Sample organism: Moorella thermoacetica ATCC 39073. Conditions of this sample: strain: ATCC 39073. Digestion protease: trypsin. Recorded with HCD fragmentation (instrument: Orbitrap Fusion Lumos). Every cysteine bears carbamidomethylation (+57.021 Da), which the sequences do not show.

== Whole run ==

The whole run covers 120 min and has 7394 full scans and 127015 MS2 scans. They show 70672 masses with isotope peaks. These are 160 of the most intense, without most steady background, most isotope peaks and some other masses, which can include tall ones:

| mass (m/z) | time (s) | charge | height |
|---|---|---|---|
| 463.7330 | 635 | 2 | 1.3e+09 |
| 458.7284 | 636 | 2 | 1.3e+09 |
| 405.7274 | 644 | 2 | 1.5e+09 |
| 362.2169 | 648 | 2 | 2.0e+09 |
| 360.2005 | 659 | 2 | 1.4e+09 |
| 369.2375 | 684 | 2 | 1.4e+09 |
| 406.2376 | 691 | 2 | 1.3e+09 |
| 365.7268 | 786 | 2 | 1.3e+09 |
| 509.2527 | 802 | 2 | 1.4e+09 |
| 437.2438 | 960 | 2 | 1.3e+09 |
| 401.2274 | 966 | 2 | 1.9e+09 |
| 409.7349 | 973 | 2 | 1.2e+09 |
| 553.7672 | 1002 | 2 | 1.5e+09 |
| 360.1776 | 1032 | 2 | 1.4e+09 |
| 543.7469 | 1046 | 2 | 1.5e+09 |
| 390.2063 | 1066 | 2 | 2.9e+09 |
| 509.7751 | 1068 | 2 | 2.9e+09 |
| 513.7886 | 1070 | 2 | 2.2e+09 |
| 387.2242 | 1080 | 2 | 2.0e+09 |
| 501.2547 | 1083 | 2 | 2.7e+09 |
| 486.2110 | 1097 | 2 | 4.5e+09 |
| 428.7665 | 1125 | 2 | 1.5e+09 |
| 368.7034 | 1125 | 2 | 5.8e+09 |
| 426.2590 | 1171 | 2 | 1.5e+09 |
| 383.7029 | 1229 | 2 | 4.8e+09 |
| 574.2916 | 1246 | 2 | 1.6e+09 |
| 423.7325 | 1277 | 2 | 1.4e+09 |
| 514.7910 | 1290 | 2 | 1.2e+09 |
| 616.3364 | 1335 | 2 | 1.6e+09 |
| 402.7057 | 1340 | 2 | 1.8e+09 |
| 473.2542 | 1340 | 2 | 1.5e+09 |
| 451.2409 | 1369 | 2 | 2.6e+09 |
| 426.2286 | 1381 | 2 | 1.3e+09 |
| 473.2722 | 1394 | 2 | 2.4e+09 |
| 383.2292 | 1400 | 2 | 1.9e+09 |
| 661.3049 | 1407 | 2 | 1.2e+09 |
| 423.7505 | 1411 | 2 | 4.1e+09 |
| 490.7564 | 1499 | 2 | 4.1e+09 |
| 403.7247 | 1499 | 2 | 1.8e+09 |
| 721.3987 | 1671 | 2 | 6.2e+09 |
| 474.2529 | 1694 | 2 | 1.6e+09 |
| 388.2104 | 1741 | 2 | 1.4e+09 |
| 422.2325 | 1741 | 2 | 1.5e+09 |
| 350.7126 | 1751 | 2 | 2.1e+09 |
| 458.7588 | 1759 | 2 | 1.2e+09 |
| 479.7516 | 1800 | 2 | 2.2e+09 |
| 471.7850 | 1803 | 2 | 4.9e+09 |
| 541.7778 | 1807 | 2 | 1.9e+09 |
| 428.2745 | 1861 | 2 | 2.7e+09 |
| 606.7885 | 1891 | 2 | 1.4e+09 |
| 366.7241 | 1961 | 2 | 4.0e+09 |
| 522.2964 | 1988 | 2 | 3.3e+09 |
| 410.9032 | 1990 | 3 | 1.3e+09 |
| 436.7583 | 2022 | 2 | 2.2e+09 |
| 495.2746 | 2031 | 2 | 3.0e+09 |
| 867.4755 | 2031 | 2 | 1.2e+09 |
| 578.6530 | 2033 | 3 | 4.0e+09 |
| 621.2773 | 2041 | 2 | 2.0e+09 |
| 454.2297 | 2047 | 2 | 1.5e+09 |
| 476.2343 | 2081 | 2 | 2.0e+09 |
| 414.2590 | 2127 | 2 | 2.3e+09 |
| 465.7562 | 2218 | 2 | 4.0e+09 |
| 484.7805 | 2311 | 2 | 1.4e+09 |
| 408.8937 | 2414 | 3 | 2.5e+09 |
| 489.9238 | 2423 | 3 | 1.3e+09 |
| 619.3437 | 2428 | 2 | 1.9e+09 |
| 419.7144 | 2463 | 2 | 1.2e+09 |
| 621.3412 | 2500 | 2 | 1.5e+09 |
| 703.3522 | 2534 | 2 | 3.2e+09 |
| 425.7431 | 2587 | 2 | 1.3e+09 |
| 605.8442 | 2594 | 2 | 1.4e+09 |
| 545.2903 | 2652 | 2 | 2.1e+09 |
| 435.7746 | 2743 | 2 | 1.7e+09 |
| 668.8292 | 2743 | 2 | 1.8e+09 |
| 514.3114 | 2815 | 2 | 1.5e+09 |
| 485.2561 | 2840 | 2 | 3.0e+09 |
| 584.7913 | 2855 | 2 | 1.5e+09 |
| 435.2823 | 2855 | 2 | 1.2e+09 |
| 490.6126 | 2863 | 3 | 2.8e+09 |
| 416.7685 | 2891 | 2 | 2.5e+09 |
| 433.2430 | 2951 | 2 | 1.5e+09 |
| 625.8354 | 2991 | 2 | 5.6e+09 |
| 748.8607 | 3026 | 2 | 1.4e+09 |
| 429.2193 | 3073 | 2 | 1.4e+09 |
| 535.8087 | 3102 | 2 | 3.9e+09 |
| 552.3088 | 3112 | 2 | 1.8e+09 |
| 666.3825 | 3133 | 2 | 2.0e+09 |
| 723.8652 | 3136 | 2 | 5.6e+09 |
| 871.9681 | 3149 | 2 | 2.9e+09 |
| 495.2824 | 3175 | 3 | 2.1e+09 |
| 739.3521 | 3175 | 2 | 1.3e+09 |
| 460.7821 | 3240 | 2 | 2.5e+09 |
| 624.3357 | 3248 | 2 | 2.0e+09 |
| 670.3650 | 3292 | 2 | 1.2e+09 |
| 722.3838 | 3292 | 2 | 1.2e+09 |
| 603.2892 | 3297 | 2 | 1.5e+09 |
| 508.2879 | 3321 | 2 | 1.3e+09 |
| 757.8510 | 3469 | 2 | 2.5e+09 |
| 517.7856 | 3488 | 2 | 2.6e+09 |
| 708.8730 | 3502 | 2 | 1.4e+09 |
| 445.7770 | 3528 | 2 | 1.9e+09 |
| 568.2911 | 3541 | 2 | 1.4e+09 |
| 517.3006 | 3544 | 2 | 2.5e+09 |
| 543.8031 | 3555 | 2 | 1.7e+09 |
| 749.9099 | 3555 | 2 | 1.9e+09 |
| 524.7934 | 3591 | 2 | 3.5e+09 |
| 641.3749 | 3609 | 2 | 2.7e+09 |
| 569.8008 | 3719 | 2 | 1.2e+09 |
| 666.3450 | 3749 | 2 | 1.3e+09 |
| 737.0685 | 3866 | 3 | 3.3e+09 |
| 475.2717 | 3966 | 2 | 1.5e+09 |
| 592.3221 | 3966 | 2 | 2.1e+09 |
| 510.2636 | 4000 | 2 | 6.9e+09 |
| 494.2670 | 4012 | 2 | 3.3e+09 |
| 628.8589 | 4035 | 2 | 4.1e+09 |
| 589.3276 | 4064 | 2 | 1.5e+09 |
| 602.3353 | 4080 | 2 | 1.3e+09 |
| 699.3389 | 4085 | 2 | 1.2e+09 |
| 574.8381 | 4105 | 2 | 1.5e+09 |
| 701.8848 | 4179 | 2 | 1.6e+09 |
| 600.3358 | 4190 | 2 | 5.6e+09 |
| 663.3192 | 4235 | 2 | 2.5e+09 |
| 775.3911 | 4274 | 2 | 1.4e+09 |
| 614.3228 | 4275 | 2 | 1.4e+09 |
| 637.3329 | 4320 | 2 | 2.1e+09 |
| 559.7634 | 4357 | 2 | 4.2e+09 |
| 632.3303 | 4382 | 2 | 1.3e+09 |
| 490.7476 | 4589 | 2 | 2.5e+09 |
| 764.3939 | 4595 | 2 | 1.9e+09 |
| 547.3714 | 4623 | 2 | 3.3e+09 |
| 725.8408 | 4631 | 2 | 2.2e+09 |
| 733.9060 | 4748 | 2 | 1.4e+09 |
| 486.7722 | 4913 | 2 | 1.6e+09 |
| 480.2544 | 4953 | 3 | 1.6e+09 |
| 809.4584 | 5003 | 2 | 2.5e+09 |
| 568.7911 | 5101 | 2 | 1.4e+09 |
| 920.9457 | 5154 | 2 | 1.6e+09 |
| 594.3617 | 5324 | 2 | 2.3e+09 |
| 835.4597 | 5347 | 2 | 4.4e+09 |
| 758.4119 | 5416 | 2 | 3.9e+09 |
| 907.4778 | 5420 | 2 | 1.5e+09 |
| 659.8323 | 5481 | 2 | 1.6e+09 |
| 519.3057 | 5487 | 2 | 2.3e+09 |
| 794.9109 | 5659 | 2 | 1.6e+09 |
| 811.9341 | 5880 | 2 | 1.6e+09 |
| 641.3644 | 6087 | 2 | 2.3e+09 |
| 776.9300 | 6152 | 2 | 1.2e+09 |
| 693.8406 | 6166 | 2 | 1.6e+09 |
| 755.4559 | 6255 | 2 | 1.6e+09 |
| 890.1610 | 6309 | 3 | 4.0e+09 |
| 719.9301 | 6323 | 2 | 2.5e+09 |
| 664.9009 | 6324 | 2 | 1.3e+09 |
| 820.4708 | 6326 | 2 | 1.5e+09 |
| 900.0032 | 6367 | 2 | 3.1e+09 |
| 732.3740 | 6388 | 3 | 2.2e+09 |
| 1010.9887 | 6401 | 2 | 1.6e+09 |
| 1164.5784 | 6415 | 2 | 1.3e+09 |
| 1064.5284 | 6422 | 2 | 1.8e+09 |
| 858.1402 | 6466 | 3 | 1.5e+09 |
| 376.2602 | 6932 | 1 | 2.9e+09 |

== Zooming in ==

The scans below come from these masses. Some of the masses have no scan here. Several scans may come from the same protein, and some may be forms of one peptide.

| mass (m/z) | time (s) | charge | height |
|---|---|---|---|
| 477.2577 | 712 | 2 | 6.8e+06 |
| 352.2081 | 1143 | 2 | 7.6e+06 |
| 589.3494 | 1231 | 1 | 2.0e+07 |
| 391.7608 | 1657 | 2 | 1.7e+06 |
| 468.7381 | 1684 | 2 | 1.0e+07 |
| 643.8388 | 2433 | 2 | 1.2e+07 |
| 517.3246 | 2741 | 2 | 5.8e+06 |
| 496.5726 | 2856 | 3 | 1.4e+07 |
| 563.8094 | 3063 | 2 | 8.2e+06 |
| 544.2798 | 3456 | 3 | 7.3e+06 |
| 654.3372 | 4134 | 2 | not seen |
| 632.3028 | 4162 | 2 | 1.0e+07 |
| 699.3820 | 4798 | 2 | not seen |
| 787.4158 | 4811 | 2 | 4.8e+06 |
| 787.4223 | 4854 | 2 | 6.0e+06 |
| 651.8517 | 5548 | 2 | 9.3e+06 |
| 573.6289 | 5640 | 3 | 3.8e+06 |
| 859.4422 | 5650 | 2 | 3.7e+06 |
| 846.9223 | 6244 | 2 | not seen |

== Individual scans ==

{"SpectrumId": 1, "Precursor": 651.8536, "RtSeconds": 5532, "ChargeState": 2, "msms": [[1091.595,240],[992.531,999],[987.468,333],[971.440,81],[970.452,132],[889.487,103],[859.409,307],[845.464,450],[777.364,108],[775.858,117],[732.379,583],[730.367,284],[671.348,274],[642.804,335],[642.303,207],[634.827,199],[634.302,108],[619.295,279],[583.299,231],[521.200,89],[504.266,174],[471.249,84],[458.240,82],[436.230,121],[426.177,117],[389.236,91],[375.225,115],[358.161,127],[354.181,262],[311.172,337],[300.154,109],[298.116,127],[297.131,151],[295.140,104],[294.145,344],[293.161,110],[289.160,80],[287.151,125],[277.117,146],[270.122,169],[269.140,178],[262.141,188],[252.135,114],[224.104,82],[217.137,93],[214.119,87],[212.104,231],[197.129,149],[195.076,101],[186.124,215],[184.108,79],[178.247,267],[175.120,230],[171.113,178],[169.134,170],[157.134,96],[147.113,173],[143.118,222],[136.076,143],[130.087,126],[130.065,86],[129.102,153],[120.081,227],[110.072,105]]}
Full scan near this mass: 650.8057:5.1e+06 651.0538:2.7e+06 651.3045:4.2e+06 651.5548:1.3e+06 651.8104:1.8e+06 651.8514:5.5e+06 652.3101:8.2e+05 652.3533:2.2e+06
Leading candidate: NPVFLLDEIDK
Match probability: 0.99
Peak labels: 120.081: imm(F) | 129.102: y1-H2O | 130.087: y1-NH3 | 147.113: y1 | 184.108: a2 | 195.076: b2-NH3 | 212.104: b2 | 262.141: y2 | 293.161: b3-H2O | 294.145: b3-NH3 | 311.172: b3 | 358.161: LDE internal | 375.225: y3 | 458.240: b4 | 471.249: LLDE internal | 504.266: y4 | 619.295: y5 | 732.379: y6 | 845.464: y7 | 992.531: y8 | 1091.595: y9
Probable second peptide in the scan: QWQEFFFNR (2+, m/z 651.31): 175.120: y1 | 289.160: y2 | 436.230: y3 | 583.299: y4 | 730.367: y5 | 859.409: y6 | 987.468: y7

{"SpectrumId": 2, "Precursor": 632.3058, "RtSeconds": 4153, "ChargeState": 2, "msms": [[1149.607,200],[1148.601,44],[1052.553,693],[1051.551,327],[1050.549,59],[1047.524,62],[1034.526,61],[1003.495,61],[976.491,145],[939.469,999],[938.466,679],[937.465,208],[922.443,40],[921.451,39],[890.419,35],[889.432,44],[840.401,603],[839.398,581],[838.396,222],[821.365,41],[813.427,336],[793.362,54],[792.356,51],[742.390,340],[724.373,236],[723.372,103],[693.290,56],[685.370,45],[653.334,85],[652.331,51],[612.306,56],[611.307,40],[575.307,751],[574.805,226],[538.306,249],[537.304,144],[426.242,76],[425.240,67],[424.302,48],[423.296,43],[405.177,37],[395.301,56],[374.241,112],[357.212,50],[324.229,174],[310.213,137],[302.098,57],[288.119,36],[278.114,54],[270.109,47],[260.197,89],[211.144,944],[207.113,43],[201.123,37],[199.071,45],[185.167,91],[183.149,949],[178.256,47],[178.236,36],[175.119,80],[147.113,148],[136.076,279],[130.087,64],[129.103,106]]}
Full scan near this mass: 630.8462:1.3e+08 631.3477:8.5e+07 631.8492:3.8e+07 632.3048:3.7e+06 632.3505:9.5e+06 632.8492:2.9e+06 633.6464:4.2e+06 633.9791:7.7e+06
Leading candidate: ESAYAGFSYLR
Match probability: 0.99
Peak labels: 136.076: imm(Y) | 175.119: y1 | 199.071: b2-H2O | 270.109: b3-H2O | 288.119: b3 | 685.370: y5 | 724.373: y6-H2O | 742.390: y6 | 813.427: y7 | 976.491: y8 | 1047.524: y9
Probable second peptide in the scan: LPLVDADYNLK (2+, m/z 630.85): 147.113: y1 | 211.144: b2 | 260.197: y2 | 324.229: b3 | 374.241: y3 | 423.296: b4 | 537.304: y4 | 652.331: y5 | 723.372: y6 | 838.396: y7 | 937.465: y8 | 1050.549: y9

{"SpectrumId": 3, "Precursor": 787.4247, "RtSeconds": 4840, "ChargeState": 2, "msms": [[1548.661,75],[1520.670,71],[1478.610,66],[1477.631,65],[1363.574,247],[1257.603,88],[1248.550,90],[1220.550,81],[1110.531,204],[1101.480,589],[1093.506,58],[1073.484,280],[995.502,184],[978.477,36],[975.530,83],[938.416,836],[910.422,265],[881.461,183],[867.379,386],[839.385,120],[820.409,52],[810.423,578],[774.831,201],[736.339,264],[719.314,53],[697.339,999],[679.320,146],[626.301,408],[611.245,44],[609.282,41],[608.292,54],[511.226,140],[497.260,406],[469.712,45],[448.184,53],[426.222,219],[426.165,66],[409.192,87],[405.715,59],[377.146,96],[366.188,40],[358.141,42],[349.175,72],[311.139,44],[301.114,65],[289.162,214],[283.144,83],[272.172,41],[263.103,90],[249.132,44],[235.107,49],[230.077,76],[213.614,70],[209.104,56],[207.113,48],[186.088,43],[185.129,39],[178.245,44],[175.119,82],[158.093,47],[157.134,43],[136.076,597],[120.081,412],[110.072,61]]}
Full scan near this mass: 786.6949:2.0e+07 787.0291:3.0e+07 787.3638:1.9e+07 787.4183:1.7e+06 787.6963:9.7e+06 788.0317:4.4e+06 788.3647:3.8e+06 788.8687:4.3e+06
Leading candidate: VTANNVEQYLGIPR
Match probability: 0.60
Peak labels: 136.076: imm(Y) | 158.093: y1-NH3 | 175.119: y1 | 272.172: y2 | 839.385: b8-NH3 | 975.530: y8

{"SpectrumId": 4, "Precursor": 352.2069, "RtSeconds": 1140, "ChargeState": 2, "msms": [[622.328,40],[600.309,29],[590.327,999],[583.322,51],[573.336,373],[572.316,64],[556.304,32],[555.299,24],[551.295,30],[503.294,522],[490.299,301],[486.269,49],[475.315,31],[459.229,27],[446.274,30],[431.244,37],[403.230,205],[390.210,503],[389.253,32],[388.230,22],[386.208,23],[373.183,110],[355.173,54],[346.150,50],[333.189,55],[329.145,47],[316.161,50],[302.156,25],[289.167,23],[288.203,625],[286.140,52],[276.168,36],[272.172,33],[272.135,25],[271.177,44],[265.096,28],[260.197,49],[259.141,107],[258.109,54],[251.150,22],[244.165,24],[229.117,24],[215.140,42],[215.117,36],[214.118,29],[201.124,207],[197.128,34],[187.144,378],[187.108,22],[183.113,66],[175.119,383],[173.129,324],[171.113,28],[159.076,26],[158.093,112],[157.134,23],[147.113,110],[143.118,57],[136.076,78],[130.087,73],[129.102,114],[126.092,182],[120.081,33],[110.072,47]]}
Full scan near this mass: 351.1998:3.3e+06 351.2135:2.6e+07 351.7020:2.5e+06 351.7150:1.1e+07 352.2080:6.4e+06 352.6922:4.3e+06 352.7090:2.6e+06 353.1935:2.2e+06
Leading candidate: ISLGGTR
Match probability: 0.90
Peak labels: 143.118: LG-CO internal | 158.093: y1-NH3 | 159.076: GT internal | 171.113: LG internal | 173.129: a2 | 175.119: y1 | 183.113: b2-H2O | 201.124: b2 | 259.141: y2-NH3 | 276.168: y2 | 316.161: y3-NH3 | 333.189: y3 | 373.183: y4-NH3 | 390.210: y4 | 486.269: y5-NH3 | 503.294: y5 | 572.316: y6-H2O | 590.327: y6

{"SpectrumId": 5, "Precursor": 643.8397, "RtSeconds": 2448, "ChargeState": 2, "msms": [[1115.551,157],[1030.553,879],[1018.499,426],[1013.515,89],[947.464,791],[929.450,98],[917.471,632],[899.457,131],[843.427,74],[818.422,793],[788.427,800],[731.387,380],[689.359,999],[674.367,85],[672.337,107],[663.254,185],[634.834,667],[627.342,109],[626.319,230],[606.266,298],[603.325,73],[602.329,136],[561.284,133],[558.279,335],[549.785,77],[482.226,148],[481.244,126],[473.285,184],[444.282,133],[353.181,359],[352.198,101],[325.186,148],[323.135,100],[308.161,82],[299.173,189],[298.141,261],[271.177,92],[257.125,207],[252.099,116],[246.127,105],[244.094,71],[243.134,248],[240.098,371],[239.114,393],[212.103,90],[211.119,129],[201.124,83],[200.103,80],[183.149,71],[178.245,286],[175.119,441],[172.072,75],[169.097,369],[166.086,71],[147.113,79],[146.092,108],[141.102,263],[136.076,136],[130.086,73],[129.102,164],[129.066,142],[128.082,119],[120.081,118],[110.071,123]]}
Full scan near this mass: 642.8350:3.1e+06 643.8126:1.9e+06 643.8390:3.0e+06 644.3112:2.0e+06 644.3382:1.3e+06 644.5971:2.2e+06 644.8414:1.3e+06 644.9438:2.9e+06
Leading candidate: QQLEVSENALR
Match probability: 0.99
Peak labels: 175.119: y1 | 239.114: b2-H2O | 240.098: b2-NH3 | 243.134: LE internal | 244.094: EN internal | 257.125: b2 | 271.177: y2-NH3 | 299.173: NAL internal | 352.198: b3-H2O | 353.181: b3-NH3 | 473.285: y4 | 481.244: b4-H2O | 482.226: b4-NH3 | 602.329: y5 | 634.834: precursor-H2O²⁺ | 672.337: y6-NH3 | 689.359: y6 | 788.427: y7 | 899.457: y8-H2O | 917.471: y8 | 1030.553: y9

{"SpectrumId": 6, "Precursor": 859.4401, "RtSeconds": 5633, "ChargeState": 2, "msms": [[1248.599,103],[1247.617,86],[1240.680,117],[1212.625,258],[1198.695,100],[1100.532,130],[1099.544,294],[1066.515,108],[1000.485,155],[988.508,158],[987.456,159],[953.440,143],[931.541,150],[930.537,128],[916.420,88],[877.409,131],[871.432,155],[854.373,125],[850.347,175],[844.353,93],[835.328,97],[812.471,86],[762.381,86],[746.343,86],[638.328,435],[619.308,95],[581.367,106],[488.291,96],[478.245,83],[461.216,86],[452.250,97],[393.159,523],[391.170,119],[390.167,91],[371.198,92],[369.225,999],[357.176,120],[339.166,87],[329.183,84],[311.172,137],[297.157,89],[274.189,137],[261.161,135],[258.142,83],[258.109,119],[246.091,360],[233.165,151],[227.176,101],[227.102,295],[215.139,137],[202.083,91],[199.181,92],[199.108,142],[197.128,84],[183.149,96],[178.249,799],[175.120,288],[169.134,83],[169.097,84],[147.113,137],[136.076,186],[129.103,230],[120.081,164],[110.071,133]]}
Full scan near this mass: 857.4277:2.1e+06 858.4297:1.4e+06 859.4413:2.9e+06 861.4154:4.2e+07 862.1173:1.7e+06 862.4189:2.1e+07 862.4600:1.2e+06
Leading candidate: MNFILVEHMDEVLK
Match probability: 0.95
Peak labels: 110.071: imm(H) | 120.081: imm(F) | 129.103: y1-H2O | 147.113: y1 | 246.091: b2 | 393.159: b3 | 488.291: NFIL internal | 871.432: y7 | 1000.485: y8 | 1099.544: y9 | 1212.625: y10
Probable second peptide in the scan: EAGVLFIAYDPGDPPR (2+, m/z 858.93): 175.120: y1 | 258.109: b3 | 357.176: b4 | 369.225: y3 | 638.328: y6 | 916.420: y8 | 987.456: y9 | 1100.532: y10

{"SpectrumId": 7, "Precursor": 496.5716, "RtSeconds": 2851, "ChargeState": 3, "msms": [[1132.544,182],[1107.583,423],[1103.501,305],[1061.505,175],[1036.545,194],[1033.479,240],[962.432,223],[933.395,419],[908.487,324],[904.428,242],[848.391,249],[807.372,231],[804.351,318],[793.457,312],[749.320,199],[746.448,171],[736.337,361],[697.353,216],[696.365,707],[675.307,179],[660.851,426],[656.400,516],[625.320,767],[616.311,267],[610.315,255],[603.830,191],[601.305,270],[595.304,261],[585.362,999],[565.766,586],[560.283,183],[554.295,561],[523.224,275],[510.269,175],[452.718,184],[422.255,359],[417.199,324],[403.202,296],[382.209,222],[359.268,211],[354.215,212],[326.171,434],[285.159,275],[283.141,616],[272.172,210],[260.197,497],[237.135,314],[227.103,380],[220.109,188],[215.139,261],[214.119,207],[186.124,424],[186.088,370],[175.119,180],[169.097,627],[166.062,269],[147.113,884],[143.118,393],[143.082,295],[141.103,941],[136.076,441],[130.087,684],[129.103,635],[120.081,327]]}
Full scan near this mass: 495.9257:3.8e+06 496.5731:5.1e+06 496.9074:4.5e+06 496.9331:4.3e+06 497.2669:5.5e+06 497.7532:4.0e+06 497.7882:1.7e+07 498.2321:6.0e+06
Leading candidate: AAELGLEEDFHEK
Match probability: 0.99
Peak labels: 120.081: imm(F) | 129.103: y1-H2O | 130.087: y1-NH3 | 143.082: b2 | 147.113: y1 | 560.283: y4 | 675.307: y5 | 804.351: y6 | 933.395: y7 | 1103.501: y9

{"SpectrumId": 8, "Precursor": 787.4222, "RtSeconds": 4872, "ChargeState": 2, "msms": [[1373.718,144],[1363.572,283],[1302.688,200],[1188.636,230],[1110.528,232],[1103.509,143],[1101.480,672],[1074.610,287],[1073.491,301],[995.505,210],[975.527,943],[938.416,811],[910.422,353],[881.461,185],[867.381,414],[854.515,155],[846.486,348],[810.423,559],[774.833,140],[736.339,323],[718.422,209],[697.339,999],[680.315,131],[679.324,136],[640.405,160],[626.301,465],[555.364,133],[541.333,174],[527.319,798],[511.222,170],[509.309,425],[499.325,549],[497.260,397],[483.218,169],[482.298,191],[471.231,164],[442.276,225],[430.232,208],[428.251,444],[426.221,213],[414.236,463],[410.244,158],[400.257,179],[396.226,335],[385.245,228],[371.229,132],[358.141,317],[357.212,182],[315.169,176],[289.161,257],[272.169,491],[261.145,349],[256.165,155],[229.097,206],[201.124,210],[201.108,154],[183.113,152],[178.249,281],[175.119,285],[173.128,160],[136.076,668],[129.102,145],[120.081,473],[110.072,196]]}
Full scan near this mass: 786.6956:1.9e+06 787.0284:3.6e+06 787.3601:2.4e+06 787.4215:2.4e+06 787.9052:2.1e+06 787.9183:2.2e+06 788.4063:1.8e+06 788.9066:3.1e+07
Leading candidate: VTANNVEQYLGIPR
Match probability: 0.99
Peak labels: 136.076: imm(Y) | 173.128: a2 | 175.119: y1 | 183.113: b2-H2O | 201.124: b2 | 272.169: y2 | 442.276: y4 | 483.218: b5-NH3 | 555.364: y5 | 718.422: y6 | 846.486: y7 | 975.527: y8 | 1074.610: y9 | 1188.636: y10 | 1302.688: b12 | 1373.718: y12

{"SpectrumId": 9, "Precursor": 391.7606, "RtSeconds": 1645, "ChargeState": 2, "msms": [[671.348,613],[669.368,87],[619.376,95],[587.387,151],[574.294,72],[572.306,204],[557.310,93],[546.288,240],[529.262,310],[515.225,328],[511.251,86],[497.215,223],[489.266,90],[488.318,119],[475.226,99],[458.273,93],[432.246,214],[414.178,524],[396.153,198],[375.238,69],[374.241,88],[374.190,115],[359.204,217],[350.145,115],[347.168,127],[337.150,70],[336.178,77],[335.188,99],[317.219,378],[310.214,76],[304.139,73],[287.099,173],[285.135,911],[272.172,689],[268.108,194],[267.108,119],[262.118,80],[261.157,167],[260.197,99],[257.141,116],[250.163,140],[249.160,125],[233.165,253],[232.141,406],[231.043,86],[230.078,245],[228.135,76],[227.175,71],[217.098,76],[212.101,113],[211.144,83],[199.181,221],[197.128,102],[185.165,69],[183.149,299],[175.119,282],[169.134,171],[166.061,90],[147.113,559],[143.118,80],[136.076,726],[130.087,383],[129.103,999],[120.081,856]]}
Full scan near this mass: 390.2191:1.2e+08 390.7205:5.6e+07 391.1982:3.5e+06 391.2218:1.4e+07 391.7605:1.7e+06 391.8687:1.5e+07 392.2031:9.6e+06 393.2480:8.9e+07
Leading candidate: VLPVGGIK
Match probability: 0.60
Lower-ranked matches: PIVVINK (prob. 0.30)
Another sequence also explains some of the peaks.
Peak labels (top candidate): 129.103: y1-H2O | 130.087: y1-NH3 | 147.113: y1 | 185.165: a2 | 260.197: y2 | 310.214: b3 | 317.219: y3 | 374.241: y4
Probable second peptide in the scan: IFIKPVQDGR (3+, m/z 391.57): 175.119: y1 | 232.141: y2 | 347.168: y3 | 475.226: y4 | 574.294: y5 | 671.348: y6

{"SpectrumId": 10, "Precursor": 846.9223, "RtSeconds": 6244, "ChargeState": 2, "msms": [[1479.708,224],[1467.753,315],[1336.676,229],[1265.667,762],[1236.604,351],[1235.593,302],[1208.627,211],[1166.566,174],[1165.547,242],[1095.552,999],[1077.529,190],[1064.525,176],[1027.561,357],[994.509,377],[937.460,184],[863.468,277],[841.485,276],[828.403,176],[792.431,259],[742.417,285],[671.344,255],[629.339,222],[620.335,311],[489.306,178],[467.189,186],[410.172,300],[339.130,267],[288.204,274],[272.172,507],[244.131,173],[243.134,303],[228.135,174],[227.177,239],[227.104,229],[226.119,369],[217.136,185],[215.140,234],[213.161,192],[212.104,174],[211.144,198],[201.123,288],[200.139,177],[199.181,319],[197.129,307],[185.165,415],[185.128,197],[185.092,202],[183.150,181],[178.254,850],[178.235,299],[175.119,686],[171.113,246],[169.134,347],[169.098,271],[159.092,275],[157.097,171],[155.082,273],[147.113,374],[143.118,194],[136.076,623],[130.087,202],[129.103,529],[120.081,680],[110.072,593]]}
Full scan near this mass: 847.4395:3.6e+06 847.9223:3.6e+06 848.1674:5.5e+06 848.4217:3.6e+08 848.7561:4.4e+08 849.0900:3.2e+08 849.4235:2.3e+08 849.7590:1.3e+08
Leading candidate: DGPSAGITMATAMASALK
Match probability: 0.99
Peak labels: 129.103: y1-H2O | 130.087: y1-NH3 | 147.113: y1 | 226.119: ATA-H2O internal | 244.131: ATA internal | 339.130: b4-H2O | 410.172: b5-H2O | 467.189: b6-H2O | 489.306: y5 | 620.335: y6 | 792.431: y8 | 863.468: y9 | 994.509: y10 | 1077.529: y11-H2O | 1095.552: y11 | 1208.627: y12 | 1265.667: y13 | 1336.676: y14

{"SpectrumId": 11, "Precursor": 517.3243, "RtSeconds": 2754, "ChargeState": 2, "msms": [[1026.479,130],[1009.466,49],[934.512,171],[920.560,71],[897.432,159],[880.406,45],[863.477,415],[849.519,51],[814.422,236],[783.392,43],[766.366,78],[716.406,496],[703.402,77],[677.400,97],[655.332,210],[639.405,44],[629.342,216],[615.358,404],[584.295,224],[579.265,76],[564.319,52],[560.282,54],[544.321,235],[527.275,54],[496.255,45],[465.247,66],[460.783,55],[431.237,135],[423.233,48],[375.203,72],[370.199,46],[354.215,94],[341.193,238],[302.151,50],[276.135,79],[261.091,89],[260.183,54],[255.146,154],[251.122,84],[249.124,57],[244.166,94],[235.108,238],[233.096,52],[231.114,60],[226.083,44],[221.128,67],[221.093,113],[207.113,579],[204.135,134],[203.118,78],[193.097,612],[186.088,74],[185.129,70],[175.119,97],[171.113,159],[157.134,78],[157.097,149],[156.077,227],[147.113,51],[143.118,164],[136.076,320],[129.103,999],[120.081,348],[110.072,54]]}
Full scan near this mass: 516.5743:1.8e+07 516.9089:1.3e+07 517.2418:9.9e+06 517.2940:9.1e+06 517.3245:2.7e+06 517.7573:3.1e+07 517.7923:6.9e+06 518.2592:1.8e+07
Leading candidate: IAELHLLPK
Match probability: 0.90
Peak labels: 110.072: imm(H) | 129.103: y1-H2O | 147.113: y1 | 157.134: a2 | 185.129: b2 | 244.166: y2 | 460.783: y8²⁺ | 564.319: b5 | 677.400: b6 | 849.519: y7 | 920.560: y8
Probable second peptide in the scan: GVSFMENQAGWHGK (3+, m/z 516.57): 157.097: b2 | 204.135: y2 | 341.193: y3 | 527.275: y4 | 584.295: y5 | 655.332: y6 | 783.392: y7 | 897.432: y8 | 1026.479: y9

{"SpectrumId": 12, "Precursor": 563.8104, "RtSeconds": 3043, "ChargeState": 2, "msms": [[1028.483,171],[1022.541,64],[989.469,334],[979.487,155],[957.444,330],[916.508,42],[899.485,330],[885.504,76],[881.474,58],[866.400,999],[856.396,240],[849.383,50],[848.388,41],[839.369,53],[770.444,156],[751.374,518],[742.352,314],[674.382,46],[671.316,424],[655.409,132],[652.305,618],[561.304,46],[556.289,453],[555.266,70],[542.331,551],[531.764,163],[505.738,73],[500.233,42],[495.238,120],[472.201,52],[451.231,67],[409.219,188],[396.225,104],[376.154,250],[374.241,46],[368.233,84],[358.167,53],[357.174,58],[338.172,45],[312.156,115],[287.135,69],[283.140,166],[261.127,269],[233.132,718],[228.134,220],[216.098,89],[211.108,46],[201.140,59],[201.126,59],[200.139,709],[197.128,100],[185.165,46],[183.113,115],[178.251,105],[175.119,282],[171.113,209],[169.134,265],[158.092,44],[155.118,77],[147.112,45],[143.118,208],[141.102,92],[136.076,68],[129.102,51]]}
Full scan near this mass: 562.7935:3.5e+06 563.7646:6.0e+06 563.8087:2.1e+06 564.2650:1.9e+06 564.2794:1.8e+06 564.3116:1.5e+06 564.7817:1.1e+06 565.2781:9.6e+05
Leading candidate: NLEDIPANIK
Match probability: 0.99
Peak labels: 129.102: y1-H2O | 147.112: y1 | 200.139: a2 | 211.108: b2-NH3 | 228.134: b2 | 283.140: PAN internal | 357.174: b3 | 374.241: y3 | 396.225: IPAN internal | 472.201: b4 | 542.331: y5 | 655.409: y6 | 770.444: y7 | 881.474: y8-H2O | 899.485: y8
Probable second peptide in the scan: M(ox)LDVSNFER (2+, m/z 563.76): 175.119: y1 | 261.127: b2 | 376.154: b3 | 451.231: y3 | 652.305: y5 | 751.374: y6 | 866.400: y7 | 979.487: y8

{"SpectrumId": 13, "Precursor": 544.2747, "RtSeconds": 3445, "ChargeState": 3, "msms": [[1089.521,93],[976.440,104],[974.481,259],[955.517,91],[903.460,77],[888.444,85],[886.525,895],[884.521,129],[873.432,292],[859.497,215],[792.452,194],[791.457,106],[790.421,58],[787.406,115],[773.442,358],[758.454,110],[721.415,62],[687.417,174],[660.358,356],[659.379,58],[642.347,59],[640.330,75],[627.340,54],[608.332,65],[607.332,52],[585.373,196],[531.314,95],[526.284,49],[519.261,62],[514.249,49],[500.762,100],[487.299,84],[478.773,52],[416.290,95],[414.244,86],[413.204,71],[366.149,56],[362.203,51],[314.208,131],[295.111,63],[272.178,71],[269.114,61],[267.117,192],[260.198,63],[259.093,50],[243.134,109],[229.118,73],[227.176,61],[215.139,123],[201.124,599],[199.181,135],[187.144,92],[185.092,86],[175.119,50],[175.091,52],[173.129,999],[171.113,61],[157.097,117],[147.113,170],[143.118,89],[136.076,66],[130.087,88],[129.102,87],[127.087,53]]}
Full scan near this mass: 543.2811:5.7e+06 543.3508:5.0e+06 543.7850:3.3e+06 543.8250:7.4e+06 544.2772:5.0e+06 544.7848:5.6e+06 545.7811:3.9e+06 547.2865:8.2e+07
Leading candidate: VAEEILDEDHYGLK
Match probability: 0.60
Peak labels: 129.102: y1-H2O | 130.087: y1-NH3 | 136.076: imm(Y) | 143.118: a2 | 147.113: y1 | 171.113: b2 | 260.198: y2 | 976.440: y8 | 1089.521: y9
Probable second peptide in the scan: DITATVAQIR (2+, m/z 544.31): 175.119: y1 | 229.118: b2 | 487.299: y4 | 687.417: y6 | 758.454: y7 | 859.497: y8

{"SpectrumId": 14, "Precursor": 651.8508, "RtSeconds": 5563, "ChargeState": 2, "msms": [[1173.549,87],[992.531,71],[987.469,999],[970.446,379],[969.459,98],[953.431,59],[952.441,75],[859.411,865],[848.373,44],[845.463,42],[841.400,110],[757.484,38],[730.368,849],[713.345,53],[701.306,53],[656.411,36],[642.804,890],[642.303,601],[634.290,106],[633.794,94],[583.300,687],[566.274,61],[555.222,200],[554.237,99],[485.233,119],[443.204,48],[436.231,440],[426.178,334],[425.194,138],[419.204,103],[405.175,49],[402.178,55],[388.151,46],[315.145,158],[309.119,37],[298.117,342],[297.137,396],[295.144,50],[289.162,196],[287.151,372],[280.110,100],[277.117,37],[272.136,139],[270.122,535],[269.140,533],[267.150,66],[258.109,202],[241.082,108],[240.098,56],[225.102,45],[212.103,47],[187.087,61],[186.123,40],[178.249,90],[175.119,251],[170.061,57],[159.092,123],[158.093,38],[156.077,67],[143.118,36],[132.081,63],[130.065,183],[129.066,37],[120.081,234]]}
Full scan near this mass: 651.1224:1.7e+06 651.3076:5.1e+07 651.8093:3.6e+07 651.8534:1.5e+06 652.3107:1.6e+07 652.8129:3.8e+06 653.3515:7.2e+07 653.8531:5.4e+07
Same precursor as scan 1. Recurring here: scan 1's b2, y7 and y8.
Leading candidate: NPVFLLDEIDK
Match probability: 0.90
Peak labels: 120.081: imm(F) | 212.103: b2 | 845.463: y7 | 992.531: y8
Probable second peptide in the scan: QWQEFFFNR (2+, m/z 651.31): 175.119: y1 | 289.162: y2 | 315.145: b2 | 436.231: y3 | 443.204: b3 | 583.300: y4 | 730.368: y5 | 859.411: y6 | 987.469: y7 | 1173.549: y8

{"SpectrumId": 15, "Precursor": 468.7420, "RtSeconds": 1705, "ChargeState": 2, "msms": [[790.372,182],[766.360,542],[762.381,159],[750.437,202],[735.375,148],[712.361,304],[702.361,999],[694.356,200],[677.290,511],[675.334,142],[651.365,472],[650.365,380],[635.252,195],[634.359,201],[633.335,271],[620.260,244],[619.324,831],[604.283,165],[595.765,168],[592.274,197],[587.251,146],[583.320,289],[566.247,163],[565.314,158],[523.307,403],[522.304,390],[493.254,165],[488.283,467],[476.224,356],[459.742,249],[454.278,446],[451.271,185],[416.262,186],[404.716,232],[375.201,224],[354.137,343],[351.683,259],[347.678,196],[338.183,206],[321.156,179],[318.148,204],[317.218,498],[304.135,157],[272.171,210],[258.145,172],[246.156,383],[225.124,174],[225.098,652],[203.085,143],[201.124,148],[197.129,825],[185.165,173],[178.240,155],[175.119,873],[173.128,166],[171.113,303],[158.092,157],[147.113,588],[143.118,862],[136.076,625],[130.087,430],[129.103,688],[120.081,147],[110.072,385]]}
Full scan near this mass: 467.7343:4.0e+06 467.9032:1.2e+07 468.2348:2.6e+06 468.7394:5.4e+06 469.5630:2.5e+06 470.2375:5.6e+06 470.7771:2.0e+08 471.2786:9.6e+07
Leading candidate: (pyro)-QLEEHGLK
Match probability: 0.99
Peak labels: 110.072: imm(H) | 129.103: y1-H2O | 130.087: y1-NH3 | 147.113: y1 | 197.129: a2 | 225.124: b2 | 317.218: y3 | 347.678: y6-H2O²⁺ | 404.716: y7-NH3²⁺ | 454.278: y4 | 459.742: precursor-H2O²⁺ | 565.314: y5-H2O | 583.320: y5 | 677.290: b6 | 694.356: y6-H2O | 712.361: y6 | 762.381: a7 | 790.372: b7

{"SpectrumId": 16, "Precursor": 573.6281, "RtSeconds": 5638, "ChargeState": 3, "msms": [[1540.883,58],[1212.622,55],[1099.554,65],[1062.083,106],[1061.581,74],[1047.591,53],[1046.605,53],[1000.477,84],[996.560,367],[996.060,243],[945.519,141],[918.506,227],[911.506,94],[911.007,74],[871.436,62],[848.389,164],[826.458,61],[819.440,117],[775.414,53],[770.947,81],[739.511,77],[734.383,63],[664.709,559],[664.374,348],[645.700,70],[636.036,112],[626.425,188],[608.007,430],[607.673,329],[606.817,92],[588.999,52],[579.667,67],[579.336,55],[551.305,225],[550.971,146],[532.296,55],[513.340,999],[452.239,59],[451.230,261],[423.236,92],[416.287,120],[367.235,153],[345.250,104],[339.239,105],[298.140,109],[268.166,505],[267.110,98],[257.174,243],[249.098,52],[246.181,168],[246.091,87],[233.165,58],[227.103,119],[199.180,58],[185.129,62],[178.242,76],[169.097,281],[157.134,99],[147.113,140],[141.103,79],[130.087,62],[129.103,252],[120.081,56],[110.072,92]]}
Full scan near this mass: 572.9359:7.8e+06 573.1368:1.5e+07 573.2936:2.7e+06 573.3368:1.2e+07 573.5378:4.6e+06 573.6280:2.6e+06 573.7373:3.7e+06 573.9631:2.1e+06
Leading candidate: MNFILVEHMDEVLK at M+1
Match probability: 0.90
Peak labels: 110.072: imm(H) | 120.081: imm(F) | 129.103: y1-H2O | 130.087: y1-NH3 | 147.113: y1 | 246.091: b2 | 606.817: y10²⁺ | 734.383: y6 | 871.436: y7 | 1000.477: y8 | 1099.554: y9 | 1212.622: y10

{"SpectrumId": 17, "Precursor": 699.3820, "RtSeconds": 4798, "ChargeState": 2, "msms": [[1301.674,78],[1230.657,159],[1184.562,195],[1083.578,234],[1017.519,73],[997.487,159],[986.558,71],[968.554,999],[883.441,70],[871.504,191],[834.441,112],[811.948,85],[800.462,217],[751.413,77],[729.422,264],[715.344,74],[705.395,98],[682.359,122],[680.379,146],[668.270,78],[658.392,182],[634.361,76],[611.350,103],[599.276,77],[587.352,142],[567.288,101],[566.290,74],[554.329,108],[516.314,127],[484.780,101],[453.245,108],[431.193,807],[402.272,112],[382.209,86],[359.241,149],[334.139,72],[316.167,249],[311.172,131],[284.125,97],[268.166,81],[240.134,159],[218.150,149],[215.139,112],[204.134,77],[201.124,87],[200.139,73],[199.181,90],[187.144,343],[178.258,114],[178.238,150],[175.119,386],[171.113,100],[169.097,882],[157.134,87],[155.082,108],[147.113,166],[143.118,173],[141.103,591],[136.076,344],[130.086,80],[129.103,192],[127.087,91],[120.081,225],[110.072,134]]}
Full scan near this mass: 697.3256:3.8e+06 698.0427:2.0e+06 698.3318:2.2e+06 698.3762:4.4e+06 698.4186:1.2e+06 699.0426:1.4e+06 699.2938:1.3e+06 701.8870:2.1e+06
Leading candidate: GPILCFVGPPGVGK
Match probability: 0.75
Peak labels: 120.081: imm(F) | 127.087: a2 | 129.103: y1-H2O | 130.086: y1-NH3 | 147.113: y1 | 155.082: b2 | 204.134: y2 | 268.166: b3 | 554.329: y6 | 611.350: y7 | 1017.519: y10
Probable second peptide in the scan: KPLLYAATGANYEAMTALAK (3+, m/z 699.71): 218.150: y2 | 402.272: y4 | 634.361: y6 | 705.395: y7 | 834.441: y8

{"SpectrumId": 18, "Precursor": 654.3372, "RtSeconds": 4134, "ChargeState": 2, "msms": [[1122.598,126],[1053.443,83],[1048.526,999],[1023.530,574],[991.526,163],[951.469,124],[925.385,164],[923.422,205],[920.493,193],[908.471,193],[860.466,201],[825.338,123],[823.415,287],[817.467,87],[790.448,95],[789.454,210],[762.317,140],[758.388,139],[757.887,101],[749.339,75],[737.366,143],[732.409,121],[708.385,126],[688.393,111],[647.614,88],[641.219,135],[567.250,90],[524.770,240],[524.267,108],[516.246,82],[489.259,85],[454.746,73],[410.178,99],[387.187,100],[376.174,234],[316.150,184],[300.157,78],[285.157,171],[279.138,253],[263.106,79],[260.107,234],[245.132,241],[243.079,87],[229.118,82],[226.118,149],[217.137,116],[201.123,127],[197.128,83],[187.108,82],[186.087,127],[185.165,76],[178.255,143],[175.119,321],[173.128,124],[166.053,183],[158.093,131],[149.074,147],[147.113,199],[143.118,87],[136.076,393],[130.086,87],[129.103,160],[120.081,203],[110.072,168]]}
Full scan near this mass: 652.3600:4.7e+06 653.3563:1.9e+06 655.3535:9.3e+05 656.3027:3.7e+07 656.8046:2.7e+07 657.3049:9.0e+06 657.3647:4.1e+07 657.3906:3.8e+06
Leading candidate: SDLAMTGEITLR at M+1
Match probability: 0.80
Peak labels: 158.093: y1-NH3 | 175.119: y1 | 316.150: b3 | 387.187: b4 | 688.393: y6 | 789.454: y7 | 920.493: y8 | 991.526: y9

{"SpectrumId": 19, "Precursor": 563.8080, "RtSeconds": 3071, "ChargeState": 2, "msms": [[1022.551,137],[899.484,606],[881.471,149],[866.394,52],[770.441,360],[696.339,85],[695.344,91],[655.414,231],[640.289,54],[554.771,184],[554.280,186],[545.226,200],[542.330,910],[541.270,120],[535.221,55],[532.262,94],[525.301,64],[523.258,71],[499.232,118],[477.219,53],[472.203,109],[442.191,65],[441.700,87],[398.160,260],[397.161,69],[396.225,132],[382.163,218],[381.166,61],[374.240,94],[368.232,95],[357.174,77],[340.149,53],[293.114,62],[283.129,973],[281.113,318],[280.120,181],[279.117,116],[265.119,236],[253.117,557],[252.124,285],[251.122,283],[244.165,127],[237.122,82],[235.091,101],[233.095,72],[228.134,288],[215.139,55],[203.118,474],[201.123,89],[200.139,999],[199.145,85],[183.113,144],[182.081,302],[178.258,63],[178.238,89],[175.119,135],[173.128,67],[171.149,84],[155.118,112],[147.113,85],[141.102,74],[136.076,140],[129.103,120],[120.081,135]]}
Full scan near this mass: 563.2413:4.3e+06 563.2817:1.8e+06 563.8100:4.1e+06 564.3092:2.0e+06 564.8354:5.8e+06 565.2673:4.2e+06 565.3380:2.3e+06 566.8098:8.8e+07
Same precursor as scan 12 and at about the same time. Recurring here: that scan's b3, b4, y1, y3, y5, y6, y7 and y8.
Leading candidate: NLEDIPANIK
Match probability: 0.99
Peak labels: 129.103: y1-H2O | 147.113: y1 | 200.139: a2 | 228.134: b2 | 340.149: b3-NH3 | 357.174: b3 | 374.240: y3 | 396.225: IPAN internal | 472.203: b4 | 525.301: y5-NH3 | 542.330: y5 | 655.414: y6 | 770.441: y7 | 881.471: y8-H2O | 899.484: y8

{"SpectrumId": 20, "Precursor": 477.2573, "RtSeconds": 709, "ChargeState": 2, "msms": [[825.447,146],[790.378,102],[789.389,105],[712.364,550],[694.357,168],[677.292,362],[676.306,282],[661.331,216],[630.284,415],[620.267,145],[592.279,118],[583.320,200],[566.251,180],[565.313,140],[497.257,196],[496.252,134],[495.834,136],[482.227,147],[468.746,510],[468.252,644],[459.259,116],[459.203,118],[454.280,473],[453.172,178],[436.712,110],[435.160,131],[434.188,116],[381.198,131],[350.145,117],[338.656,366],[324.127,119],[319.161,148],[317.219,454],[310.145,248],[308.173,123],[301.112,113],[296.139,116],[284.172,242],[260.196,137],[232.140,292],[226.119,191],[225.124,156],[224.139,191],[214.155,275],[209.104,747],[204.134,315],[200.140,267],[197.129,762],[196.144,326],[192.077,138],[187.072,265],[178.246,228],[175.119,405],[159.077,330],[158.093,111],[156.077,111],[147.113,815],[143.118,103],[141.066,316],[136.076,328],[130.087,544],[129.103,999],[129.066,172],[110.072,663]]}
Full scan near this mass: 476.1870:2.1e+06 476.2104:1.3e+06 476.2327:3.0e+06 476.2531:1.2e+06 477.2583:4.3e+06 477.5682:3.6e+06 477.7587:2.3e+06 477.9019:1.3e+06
Against scan 15, the neutral mass is about 17.03 Da heavier. The peaks in common include that scan's y1, y3, y4, y5 and y6.
Leading candidate: QLEEHGLK
Match probability: 0.99
Peak labels: 110.072: imm(H) | 129.103: y1-H2O | 130.087: y1-NH3 | 147.113: y1 | 214.155: a2 | 224.139: b2-H2O | 225.124: b2-NH3 | 260.196: y2 | 308.173: HGL internal | 310.145: b5-H2O²⁺ | 317.219: y3 | 338.656: b6-H2O²⁺ | 453.172: EEHG internal | 454.280: y4 | 468.252: precursor-H2O²⁺ | 468.746: precursor-NH3²⁺ | 482.227: b4-H2O | 565.313: y5-H2O | 583.320: y5 | 620.267: b5-NH3 | 676.306: b6-H2O | 677.292: b6-NH3 | 694.357: y6-H2O | 712.364: y6 | 789.389: b7-H2O | 790.378: b7-NH3 | 825.447: y7

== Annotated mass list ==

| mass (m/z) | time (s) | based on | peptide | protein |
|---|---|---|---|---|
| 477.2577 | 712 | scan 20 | QLEEHGLK | lon |
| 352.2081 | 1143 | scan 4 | ISLGGTR | lon |
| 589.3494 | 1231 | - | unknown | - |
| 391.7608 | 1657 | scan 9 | VLPVGGIK (uncertain) | lon, if the peptide is right |
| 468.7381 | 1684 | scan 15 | (pyro)-QLEEHGLK | lon |
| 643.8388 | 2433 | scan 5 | QQLEVSENALR | lon |
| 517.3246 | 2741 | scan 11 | IAELHLLPK | lon |
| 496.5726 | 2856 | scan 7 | AAELGLEEDFHEK | lon |
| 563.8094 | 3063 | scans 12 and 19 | NLEDIPANIK | lon |
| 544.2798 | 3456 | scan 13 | VAEEILDEDHYGLK (uncertain) | lon, if the peptide is right |
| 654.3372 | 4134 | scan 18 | SDLAMTGEITLR at M+1 (uncertain) | lon, if the peptide is right |
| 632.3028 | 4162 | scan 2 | ESAYAGFSYLR | lon |
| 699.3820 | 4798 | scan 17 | GPILCFVGPPGVGK (uncertain) | lon, if the peptide is right |
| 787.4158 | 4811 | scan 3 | VTANNVEQYLGIPR (uncertain) | lon, if the peptide is right |
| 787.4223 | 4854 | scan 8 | VTANNVEQYLGIPR | lon |
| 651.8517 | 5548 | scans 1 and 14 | NPVFLLDEIDK | lon |
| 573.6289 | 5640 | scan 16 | MNFILVEHMDEVLK at M+1 | lon |
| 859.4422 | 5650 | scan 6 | MNFILVEHMDEVLK | lon |
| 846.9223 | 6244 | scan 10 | DGPSAGITMATAMASALK | lon |

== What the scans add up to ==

- Scans 1, 2, 4, 5, 6, 7, 8, 10, 11, 12, 14, 15, 16, 19 and 20: 11 peptides of Lon protease (lon, Q2RL28). These scans cover residues 374-380, 411-421, 496-512, 514-524, 564-577, 630-640, 643-655, 670-687, 737-746 and 749-762 of its 768 residues. Scans 3, 9, 13, 17 and 18 may belong here too.